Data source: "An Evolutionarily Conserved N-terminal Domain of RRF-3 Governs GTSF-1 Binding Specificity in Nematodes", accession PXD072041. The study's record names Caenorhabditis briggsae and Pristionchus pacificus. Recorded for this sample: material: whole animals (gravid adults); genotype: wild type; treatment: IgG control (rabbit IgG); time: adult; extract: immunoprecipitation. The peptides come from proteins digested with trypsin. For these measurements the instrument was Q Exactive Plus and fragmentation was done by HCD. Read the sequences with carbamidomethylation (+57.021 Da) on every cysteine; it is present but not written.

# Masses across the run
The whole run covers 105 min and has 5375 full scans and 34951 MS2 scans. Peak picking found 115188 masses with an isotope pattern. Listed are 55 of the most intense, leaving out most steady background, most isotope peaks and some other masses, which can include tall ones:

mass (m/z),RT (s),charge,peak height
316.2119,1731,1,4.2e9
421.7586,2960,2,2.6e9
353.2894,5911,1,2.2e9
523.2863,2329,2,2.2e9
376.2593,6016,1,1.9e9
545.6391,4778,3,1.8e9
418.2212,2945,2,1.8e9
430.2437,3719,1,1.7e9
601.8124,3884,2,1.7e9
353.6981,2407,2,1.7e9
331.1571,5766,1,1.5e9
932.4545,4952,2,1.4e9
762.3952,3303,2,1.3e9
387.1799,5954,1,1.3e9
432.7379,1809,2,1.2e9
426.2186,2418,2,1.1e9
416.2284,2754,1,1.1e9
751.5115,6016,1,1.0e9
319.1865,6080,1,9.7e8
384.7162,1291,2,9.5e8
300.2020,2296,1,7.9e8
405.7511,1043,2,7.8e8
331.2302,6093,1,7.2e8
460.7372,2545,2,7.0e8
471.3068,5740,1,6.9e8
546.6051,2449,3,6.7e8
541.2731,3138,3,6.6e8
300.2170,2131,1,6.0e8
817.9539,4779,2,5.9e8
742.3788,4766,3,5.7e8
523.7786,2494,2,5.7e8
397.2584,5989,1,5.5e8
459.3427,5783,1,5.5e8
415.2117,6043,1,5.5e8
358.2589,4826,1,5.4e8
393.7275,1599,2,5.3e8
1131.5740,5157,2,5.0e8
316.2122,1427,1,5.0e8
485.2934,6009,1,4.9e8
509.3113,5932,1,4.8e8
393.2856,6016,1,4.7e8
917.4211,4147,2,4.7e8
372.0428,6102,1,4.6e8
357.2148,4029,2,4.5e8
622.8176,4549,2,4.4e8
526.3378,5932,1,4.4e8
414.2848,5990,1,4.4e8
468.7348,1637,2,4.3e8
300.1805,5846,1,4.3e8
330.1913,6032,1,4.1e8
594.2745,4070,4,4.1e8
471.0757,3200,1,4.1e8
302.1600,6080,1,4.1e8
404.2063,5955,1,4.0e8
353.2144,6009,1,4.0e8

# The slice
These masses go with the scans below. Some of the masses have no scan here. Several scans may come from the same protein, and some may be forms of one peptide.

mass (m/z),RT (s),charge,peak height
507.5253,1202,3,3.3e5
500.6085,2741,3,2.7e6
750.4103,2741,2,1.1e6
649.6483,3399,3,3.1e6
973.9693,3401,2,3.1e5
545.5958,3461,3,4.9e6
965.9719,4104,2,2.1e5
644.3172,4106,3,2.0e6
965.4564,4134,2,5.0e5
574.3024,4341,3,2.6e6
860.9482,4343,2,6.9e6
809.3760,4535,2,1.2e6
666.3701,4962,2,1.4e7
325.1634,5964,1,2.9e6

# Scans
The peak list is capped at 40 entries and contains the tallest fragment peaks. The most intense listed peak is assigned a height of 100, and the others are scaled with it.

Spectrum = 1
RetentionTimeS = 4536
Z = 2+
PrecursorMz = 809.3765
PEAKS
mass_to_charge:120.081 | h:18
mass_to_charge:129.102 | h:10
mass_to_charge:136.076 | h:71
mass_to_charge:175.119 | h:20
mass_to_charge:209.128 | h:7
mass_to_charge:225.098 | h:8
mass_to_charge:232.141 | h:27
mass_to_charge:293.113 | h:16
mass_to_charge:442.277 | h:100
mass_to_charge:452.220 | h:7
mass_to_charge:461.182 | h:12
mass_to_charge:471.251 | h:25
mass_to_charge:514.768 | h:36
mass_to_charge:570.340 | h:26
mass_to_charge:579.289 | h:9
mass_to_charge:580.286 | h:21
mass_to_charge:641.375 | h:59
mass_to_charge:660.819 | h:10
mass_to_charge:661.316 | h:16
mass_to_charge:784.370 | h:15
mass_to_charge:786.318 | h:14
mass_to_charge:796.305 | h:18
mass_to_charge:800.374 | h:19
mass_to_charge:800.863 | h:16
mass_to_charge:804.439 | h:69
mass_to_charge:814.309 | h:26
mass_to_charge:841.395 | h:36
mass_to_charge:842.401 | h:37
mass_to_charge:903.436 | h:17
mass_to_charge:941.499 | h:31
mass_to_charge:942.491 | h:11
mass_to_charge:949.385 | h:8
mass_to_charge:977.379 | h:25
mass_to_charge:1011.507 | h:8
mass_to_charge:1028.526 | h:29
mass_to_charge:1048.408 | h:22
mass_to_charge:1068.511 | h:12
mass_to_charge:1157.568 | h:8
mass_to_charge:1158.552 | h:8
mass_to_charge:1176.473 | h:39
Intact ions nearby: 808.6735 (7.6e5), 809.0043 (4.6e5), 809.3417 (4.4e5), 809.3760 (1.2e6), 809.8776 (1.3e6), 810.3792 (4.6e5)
Explained peaks: y1 175.119, y2 232.141, y4 442.277, y5 570.340, y6 641.375, y7 804.439, y8 941.499, y8(2+) 471.251, y9 1028.526, y9(2+) 514.768, y10 1157.568, y10(2+) 579.289, y11(2+) 660.819, b3 461.182, b6 814.309, b7 977.379, b8 1048.408, b9 1176.473, y9-NH3 1011.507, b6-H2O 796.305, a6 786.318, a7 949.385, prec-H2O(2+) 800.374, prec-NH3(2+) 800.863, int. SH 225.098, int. YE 293.113, immonium Y 136.076, y11(2+) M+1 661.316
Peptide: (-17.03)-QWYESHYAQPIGR, 99%
From: 40S ribosomal protein S8 (WBGene00108056, A0A8R1UBR8, Pristionchus pacificus)

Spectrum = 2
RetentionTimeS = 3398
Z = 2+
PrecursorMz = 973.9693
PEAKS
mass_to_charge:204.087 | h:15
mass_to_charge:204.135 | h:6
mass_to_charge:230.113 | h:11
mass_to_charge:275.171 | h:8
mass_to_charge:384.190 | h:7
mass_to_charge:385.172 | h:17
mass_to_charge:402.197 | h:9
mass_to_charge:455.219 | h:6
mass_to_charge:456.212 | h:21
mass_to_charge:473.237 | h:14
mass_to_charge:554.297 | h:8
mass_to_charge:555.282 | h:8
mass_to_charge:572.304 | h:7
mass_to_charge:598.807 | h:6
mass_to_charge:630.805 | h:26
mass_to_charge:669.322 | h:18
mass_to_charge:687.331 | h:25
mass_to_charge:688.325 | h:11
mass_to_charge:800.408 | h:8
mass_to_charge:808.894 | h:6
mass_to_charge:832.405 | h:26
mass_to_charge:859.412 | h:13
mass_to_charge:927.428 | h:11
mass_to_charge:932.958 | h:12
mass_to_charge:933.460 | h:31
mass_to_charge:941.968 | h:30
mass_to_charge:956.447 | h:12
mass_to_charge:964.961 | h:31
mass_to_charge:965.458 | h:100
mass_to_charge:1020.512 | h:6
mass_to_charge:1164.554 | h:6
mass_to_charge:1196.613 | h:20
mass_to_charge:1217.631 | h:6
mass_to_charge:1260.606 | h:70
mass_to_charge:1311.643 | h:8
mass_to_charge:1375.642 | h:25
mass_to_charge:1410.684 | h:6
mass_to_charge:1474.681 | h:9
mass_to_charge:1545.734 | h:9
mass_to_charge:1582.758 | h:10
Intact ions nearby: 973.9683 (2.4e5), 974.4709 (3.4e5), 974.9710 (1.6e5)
Explained peaks: y2 204.135, y3 275.171, y8 927.428, y11 1260.606, y11(2+) 630.805, y12 1375.642, y12(2+) 688.325, y13 1474.681, y14 1545.734, y15(2+) 808.894, y16(2+) 859.412, b2 230.113, b4 402.197, b5 473.237, b6 572.304, b7 687.331, b10 1020.512, y11-CH4SO 1196.613, y11-CH4SO(2+) 598.807, b4-H2O 384.190, b4-NH3 385.172, b5-H2O 455.219, b5-NH3 456.212, b6-H2O 554.297, b6-NH3 555.282, b7-H2O 669.322, prec-CH4SO(2+) 941.968, prec-H2O(2+) 964.961, prec-NH3(2+) 965.458
Peptide: QTTAAVDPHVTEQFM(+15.99)AGK, 99%
From: 40S ribosomal protein S8 (WBGene00108056, A0A8R1UBR8, Pristionchus pacificus)

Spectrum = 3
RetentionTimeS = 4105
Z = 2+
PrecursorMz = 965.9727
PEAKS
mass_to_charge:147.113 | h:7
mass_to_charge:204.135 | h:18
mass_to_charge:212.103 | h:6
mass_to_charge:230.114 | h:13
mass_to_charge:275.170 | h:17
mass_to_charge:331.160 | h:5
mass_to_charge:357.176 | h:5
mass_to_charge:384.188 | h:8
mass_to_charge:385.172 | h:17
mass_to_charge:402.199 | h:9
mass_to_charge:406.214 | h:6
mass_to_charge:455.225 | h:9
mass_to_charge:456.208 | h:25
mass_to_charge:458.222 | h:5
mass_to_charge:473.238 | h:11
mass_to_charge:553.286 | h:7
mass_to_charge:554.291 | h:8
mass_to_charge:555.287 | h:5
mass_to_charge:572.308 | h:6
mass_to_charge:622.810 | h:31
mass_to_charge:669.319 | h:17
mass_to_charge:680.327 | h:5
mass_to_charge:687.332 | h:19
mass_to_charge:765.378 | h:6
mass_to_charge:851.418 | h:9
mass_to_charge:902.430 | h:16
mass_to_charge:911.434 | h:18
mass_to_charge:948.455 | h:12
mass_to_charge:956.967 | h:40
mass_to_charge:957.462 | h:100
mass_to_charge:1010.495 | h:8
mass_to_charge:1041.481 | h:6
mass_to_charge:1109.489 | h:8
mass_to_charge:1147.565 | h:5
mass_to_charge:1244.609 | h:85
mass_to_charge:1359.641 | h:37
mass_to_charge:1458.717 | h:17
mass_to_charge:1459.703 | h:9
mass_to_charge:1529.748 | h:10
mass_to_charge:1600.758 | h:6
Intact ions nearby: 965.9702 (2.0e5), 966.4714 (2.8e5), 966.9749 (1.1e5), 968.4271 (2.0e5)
Against scan 2, the neutral mass is about 15.99 Da lighter. Recurring here: scan 2's b2, b4, b5, b6, b7, y2 and y3. Moved by the same mass, divided by the ion's charge: that scan's y8 to 911.434, y11 to 1244.609, y11(2+) to 622.810, y12 to 1359.641, y12(2+) to 680.327.
Explained peaks: y1 147.113, y2 204.135, y3 275.170, y4 406.214, y5 553.286, y8 911.434, y9 1010.495, y10 1147.565, y11 1244.609, y11(2+) 622.810, y12 1359.641, y12(2+) 680.327, y13 1458.717, y14 1529.748, y14(2+) 765.378, y16(2+) 851.418, b2 230.114, b3 331.160, b4 402.199, b5 473.238, b6 572.308, b7 687.332, b2-H2O 212.103, b4-H2O 384.188, b4-NH3 385.172, b5-H2O 455.225, b5-NH3 456.208, b6-H2O 554.291, b6-NH3 555.287, b7-H2O 669.319, prec-H2O(2+) 956.967, prec-NH3(2+) 957.462, int. AAVD 357.176
Peptide: QTTAAVDPHVTEQFMAGK, 99%
From: 40S ribosomal protein S8 (WBGene00108056, A0A8R1UBR8, Pristionchus pacificus)

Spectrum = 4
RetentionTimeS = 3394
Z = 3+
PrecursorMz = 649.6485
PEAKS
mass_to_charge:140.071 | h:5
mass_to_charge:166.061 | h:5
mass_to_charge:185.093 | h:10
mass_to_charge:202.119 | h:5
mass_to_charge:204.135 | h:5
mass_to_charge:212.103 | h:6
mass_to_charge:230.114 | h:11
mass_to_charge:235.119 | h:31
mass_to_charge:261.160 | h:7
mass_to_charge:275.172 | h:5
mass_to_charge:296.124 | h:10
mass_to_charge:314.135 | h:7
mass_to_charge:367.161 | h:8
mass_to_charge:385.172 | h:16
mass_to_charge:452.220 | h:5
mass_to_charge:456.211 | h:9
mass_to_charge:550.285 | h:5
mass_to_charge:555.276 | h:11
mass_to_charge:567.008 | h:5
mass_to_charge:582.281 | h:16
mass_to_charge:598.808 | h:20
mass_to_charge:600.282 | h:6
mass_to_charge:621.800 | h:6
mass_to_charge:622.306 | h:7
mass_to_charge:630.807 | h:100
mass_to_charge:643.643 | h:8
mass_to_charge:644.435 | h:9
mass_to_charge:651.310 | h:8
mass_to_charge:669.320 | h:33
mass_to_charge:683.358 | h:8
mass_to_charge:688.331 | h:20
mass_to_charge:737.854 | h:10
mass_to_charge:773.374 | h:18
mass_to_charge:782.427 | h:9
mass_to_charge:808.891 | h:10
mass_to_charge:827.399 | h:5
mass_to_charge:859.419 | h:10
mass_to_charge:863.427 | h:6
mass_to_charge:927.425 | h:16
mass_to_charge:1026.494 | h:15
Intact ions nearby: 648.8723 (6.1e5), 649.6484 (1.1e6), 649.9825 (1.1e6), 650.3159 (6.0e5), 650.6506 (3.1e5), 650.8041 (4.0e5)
Same neutral mass as scan 2, in a different charge state and at about the same time. Recurring here: that scan's b2, y2, y3, y8, y11(2+), y15(2+) and y16(2+).
Explained peaks: y2 204.135, y3 275.172, y8 927.425, y9 1026.494, y10(2+) 582.281, y11(2+) 630.807, y13(2+) 737.854, y14(2+) 773.374, y15(2+) 808.891, y16(2+) 859.419, b2 230.114, y8-CH4SO 863.427, y10-CH4SO(2+) 550.285, y11-CH4SO(2+) 598.808, y11-H2O(2+) 621.800, b2-H2O 212.103, b3-NH3 314.135, b4-NH3 385.172, b5-NH3 456.211, b6-NH3 555.276, b7-H2O 669.320, b9-H2O(2+) 452.220, a2 202.119, prec-H2O(3+) 643.643, int. PH 235.119, y11-H2O(2+) M+1 622.306
Peptide: QTTAAVDPHVTEQFM(+15.99)AGK, 99%
From: 40S ribosomal protein S8 (WBGene00108056, A0A8R1UBR8, Pristionchus pacificus)

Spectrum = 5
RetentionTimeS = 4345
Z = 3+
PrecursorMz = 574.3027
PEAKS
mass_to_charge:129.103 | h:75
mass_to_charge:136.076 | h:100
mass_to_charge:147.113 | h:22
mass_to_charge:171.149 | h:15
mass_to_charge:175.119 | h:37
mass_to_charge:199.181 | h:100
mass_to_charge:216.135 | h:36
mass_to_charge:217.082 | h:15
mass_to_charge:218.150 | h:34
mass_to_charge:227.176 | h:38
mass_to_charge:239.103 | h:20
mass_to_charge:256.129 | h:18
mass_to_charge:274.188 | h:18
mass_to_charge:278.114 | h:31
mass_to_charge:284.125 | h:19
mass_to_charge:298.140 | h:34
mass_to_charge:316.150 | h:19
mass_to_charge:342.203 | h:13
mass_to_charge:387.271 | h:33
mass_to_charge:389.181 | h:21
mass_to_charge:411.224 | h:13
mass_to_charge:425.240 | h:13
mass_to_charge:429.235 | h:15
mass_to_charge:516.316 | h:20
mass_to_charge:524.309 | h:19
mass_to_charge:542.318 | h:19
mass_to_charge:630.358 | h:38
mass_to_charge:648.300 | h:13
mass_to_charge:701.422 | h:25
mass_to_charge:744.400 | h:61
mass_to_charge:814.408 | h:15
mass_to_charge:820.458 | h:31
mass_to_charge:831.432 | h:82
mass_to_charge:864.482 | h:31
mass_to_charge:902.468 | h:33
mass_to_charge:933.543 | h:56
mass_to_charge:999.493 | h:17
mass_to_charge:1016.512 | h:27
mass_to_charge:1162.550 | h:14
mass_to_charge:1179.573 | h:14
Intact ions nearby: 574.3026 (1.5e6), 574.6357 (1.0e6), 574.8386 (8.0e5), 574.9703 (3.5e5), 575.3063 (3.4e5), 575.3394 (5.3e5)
Explained peaks: y1 175.119, y2 274.188, y3 387.271, y4 516.316, y5 630.358, y6 744.400, y7 831.432, y8 902.468, y9 1016.512, y10 1179.573, b2 227.176, b3 342.203, b5 542.318, y7-NH3 814.408, y9-NH3 999.493, y10-NH3 1162.550, b4-H2O 425.240, b5-H2O 524.309, a2 199.181, int. DT 217.082, int. YN 278.114, int. DTV-H2O 298.140, int. DTV 316.150, int. IDTV 429.235, immonium Y 136.076
Peptide: IIDTVYNASNNELVR, 99%
From: 40S ribosomal protein S8 (WBGene00108056, A0A8R1UBR8, Pristionchus pacificus)

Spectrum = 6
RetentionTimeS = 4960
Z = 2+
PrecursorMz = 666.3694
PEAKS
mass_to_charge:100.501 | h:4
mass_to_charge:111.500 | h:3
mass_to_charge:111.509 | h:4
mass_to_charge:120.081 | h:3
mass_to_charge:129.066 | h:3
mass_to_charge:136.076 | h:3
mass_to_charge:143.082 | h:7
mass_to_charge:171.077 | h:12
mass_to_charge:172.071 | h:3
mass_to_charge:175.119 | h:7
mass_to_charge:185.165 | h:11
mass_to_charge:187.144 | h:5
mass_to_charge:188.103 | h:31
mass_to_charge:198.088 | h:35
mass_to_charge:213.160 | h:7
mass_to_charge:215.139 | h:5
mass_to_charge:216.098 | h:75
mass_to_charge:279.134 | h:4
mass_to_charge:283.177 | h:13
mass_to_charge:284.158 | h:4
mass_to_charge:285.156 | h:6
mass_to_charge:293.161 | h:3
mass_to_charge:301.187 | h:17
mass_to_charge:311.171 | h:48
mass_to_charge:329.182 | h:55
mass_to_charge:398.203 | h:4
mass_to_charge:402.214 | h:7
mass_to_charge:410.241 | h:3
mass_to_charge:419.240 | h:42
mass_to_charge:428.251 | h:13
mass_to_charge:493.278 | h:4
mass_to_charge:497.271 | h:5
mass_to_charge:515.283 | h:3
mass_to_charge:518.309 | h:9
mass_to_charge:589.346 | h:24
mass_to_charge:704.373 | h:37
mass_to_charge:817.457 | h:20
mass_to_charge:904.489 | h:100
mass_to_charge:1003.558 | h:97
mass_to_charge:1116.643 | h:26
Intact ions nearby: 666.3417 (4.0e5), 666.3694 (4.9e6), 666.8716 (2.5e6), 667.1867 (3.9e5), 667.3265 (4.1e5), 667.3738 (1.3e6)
Explained peaks: y1 175.119, y3 419.240, y4 518.309, y5 589.346, y6 704.373, y7 817.457, y8 904.489, y9 1003.558, y10 1116.643, b2 216.098, b3 329.182, b4 428.251, b5 515.283, y3-NH3 402.214, y9-H2O(2+) 493.278, b2-H2O 198.088, b3-H2O 311.171, b4-H2O 410.241, b5-H2O 497.271, a2 188.103, a3 301.187, int. IV-CO 185.165, int. TI-CO 187.144, int. IV 213.160, int. TI 215.139, immonium F 120.081
Peptide: NTIVSIDAVPFR, 99%
From: 40S ribosomal protein S8 (WBGene00108056, A0A8R1UBR8, Pristionchus pacificus)

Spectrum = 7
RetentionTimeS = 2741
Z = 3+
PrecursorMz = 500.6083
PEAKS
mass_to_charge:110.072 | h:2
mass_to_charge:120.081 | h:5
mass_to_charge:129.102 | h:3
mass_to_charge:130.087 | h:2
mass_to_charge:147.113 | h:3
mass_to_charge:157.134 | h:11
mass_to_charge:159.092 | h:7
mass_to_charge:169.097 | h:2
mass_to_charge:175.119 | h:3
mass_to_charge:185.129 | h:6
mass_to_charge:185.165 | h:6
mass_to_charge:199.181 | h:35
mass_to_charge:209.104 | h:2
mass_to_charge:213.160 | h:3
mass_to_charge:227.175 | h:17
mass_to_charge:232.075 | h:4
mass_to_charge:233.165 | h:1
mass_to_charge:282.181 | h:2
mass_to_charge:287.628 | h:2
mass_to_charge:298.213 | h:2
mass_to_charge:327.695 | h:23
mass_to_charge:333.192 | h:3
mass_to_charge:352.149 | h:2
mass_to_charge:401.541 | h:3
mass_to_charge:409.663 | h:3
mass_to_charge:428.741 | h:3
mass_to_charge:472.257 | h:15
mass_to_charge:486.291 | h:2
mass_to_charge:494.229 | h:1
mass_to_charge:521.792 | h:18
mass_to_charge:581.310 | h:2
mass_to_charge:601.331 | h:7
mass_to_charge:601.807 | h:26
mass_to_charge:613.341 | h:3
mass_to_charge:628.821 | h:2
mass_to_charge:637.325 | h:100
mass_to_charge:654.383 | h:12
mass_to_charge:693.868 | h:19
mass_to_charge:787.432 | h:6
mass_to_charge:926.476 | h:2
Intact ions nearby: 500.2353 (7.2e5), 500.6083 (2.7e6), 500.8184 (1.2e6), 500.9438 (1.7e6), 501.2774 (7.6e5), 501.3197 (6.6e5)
Explained peaks: y1 175.119, y6 613.341, y8(2+) 428.741, y9(2+) 472.257, y10(2+) 521.792, y11(2+) 601.807, y11(3+) 401.541, y12(2+) 637.325, y13(2+) 693.868, b2 227.175, b3 298.213, y9-NH3 926.476, a2 199.181, int. LA-CO 157.134, int. LA 185.129, int. AC 232.075
Peptide: LLACVSSRPGQVGR, 98%
From: 40S ribosomal protein S8 (WBGene00108056, A0A8R1UBR8, Pristionchus pacificus)

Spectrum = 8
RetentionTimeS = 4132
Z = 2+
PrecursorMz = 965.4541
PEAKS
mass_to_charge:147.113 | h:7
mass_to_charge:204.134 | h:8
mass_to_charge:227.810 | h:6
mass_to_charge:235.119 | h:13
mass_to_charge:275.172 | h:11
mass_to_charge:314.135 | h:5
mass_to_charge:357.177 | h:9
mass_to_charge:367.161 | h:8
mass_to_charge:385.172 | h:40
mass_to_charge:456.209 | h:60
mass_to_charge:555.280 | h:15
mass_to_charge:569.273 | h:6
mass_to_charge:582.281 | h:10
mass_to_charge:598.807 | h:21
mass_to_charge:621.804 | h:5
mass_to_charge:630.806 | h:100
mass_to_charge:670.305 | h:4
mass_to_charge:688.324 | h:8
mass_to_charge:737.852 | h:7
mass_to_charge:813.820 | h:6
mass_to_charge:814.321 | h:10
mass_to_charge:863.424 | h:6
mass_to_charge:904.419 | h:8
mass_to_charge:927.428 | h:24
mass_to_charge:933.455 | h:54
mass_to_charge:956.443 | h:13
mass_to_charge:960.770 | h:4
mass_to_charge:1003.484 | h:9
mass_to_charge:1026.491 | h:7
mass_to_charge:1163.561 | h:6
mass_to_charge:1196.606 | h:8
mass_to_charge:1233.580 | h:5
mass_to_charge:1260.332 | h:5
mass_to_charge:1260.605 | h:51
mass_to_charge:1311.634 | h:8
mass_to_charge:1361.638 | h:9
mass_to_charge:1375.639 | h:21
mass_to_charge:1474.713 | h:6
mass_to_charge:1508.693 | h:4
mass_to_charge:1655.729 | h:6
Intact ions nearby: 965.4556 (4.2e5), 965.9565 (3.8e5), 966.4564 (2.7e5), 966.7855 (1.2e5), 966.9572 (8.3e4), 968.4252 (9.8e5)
Against scan 4, this peptide measures about 17.03 Da lighter. Recurring here: that scan's y2, y3, y8, y9, y10(2+), y11(2+) and y13(2+).
Explained peaks: y1 147.113, y2 204.134, y3 275.172, y5 569.273, y8 927.428, y9 1026.491, y10 1163.561, y10(2+) 582.281, y11 1260.605, y11(2+) 630.806, y12 1375.639, y12(2+) 688.324, y13 1474.713, y13(2+) 737.852, b3 314.135, b4 385.172, b5 456.209, b6 555.280, b7 670.305, b9 904.419, b10 1003.484, b12 1233.580, b13 1361.638, b14 1508.693, b15 1655.729, y8-CH4SO 863.424, y11-CH4SO 1196.606, y11-CH4SO(2+) 598.807, y11-H2O(2+) 621.804, y12-CH4SO 1311.634, b4-H2O 367.161, a4 357.177, prec-CH4SO(2+) 933.455, prec-H2O(2+) 956.443, int. PH 235.119
Peptide: (-17.03)-QTTAAVDPHVTEQFM(+15.99)AGK, 99%
From: 40S ribosomal protein S8 (WBGene00108056, A0A8R1UBR8, Pristionchus pacificus)

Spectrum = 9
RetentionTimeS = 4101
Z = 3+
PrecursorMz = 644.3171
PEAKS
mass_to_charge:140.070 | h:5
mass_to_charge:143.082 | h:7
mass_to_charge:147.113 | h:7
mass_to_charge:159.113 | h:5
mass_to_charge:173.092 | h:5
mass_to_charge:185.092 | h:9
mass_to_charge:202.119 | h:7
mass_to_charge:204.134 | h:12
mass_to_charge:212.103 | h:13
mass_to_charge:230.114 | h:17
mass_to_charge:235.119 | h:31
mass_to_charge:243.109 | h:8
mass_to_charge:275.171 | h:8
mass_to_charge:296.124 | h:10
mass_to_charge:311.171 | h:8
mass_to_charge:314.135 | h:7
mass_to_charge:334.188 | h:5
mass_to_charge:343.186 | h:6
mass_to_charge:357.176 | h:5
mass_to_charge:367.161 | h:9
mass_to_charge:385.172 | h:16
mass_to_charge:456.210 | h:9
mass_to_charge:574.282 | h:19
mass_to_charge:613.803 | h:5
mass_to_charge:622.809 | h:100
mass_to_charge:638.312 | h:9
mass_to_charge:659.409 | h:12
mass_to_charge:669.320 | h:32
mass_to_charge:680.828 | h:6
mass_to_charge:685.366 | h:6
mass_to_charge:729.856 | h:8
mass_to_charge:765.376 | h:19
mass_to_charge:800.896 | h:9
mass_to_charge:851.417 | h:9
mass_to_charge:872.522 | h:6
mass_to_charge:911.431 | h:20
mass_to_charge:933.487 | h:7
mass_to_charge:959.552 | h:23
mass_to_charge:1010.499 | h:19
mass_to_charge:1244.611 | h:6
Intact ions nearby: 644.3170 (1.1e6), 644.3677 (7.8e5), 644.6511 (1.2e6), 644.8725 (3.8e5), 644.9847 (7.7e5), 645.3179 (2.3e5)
Same neutral mass as scan 3, at another charge and at about the same time. Shared peaks include scan 3's y2, y3, y8, y9, y11, y11(2+), y14(2+) and y16(2+).
Explained peaks: y1 147.113, y2 204.134, y3 275.171, y8 911.431, y9 1010.499, y10(2+) 574.282, y11 1244.611, y11(2+) 622.809, y13(2+) 729.856, y14(2+) 765.376, y15(2+) 800.896, y16(2+) 851.417, b2 230.114, y11-H2O(2+) 613.803, b2-H2O 212.103, b3-NH3 314.135, b4-NH3 385.172, b7-H2O 669.320, b13-H2O(2+) 680.828, a2 202.119, prec-H2O(3+) 638.312, int. AA 143.082, int. TA 173.092, int. PH 235.119, int. PHV 334.188, int. AAVD 357.176
Peptide: QTTAAVDPHVTEQFMAGK, 99%
From: 40S ribosomal protein S8 (WBGene00108056, A0A8R1UBR8, Pristionchus pacificus)

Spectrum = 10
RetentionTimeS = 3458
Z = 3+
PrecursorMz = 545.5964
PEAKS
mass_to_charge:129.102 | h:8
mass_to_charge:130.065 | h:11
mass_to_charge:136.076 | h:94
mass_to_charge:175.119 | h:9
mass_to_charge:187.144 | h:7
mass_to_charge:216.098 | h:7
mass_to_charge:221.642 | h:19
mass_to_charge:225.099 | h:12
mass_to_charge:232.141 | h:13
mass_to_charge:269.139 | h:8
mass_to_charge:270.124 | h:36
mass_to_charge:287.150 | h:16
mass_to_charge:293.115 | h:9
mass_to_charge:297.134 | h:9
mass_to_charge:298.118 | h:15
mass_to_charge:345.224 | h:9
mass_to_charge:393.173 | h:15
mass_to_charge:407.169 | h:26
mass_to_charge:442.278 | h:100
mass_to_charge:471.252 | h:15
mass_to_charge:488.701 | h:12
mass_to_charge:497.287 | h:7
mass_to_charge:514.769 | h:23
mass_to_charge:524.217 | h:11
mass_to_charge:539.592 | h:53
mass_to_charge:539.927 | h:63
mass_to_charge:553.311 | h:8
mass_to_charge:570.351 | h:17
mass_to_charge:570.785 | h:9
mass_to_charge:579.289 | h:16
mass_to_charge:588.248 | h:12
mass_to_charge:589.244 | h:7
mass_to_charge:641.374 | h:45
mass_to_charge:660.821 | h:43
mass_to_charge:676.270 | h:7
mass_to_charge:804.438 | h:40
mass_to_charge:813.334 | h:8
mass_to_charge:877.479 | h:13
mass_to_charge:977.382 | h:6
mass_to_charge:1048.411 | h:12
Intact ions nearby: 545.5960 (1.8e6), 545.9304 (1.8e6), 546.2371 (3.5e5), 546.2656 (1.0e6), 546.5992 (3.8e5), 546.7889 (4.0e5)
Relative to scan 1, this peptide measures about 17.03 Da heavier. Recurring here: that scan's y2, y4, y6, y7, y8(2+), y9(2+), y10(2+) and y11(2+).
Explained peaks: y1 175.119, y2 232.141, y3 345.224, y4 442.278, y4(2+) 221.642, y6 641.374, y7 804.438, y8(2+) 471.252, y9(2+) 514.769, y10(2+) 579.289, y11(2+) 660.821, y5-NH3 553.311, b2-H2O 297.134, b2-NH3 298.118, b4-H2O 589.244, b5-H2O 676.270, b6-H2O 813.334, b6-H2O(2+) 407.169, b7-NH3 977.382, b7-H2O(2+) 488.701, b8-NH3 1048.411, b8-H2O(2+) 524.217, b9-H2O(2+) 588.248, a2 287.150, prec-H2O(3+) 539.592, int. SH 225.099, int. YE 293.115, immonium Y 136.076, prec-H2O(3+) M+1 539.927
Peptide: QWYESHYAQPIGR, 99%
From: 40S ribosomal protein S8 (WBGene00108056, A0A8R1UBR8, Pristionchus pacificus)

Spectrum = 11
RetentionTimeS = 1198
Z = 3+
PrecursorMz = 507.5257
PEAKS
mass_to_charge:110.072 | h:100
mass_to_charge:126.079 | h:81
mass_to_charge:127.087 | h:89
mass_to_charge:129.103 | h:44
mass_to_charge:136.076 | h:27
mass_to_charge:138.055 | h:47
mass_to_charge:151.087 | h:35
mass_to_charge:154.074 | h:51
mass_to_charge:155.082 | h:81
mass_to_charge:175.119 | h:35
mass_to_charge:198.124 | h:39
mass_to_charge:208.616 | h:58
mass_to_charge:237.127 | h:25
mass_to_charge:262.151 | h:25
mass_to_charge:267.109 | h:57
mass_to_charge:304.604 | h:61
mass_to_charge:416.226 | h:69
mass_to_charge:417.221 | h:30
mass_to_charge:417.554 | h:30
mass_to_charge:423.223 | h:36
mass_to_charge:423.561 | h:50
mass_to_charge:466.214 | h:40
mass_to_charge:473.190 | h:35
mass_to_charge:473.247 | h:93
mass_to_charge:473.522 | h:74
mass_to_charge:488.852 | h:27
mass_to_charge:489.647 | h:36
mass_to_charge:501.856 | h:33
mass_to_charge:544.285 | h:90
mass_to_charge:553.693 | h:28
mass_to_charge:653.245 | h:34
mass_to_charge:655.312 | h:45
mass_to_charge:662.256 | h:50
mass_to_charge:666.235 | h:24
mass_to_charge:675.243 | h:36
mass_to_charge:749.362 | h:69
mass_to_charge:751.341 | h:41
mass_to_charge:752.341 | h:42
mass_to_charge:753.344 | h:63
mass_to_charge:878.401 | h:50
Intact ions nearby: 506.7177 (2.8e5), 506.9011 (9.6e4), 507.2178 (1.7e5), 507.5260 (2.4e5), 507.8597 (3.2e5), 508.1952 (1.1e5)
Explained peaks: no assignments
Peptide: unidentified

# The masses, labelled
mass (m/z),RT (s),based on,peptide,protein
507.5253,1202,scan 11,unknown,-
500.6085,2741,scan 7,LLACVSSRPGQVGR,40S ribosomal protein S8 (A0A8R1UBR8)
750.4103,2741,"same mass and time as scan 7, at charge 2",LLACVSSRPGQVGR,40S ribosomal protein S8 (A0A8R1UBR8)
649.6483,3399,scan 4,QTTAAVDPHVTEQFM(+15.99)AGK,40S ribosomal protein S8 (A0A8R1UBR8)
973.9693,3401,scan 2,QTTAAVDPHVTEQFM(+15.99)AGK,40S ribosomal protein S8 (A0A8R1UBR8)
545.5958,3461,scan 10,QWYESHYAQPIGR,40S ribosomal protein S8 (A0A8R1UBR8)
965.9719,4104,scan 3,QTTAAVDPHVTEQFMAGK,40S ribosomal protein S8 (A0A8R1UBR8)
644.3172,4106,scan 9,QTTAAVDPHVTEQFMAGK,40S ribosomal protein S8 (A0A8R1UBR8)
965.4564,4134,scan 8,(-17.03)-QTTAAVDPHVTEQFM(+15.99)AGK,40S ribosomal protein S8 (A0A8R1UBR8)
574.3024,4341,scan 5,IIDTVYNASNNELVR,40S ribosomal protein S8 (A0A8R1UBR8)
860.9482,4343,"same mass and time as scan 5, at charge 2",IIDTVYNASNNELVR,40S ribosomal protein S8 (A0A8R1UBR8)
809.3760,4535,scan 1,(-17.03)-QWYESHYAQPIGR,40S ribosomal protein S8 (A0A8R1UBR8)
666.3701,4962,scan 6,NTIVSIDAVPFR,40S ribosomal protein S8 (A0A8R1UBR8)
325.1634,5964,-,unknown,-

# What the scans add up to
- Scans 1, 2, 3, 4, 5, 6, 7, 8, 9 and 10: 5 peptides of 40S ribosomal protein S8 (WBGene00108056, A0A8R1UBR8, Pristionchus pacificus). These scans cover residues 78-92, 99-123 and 149-180 of its 204 residues.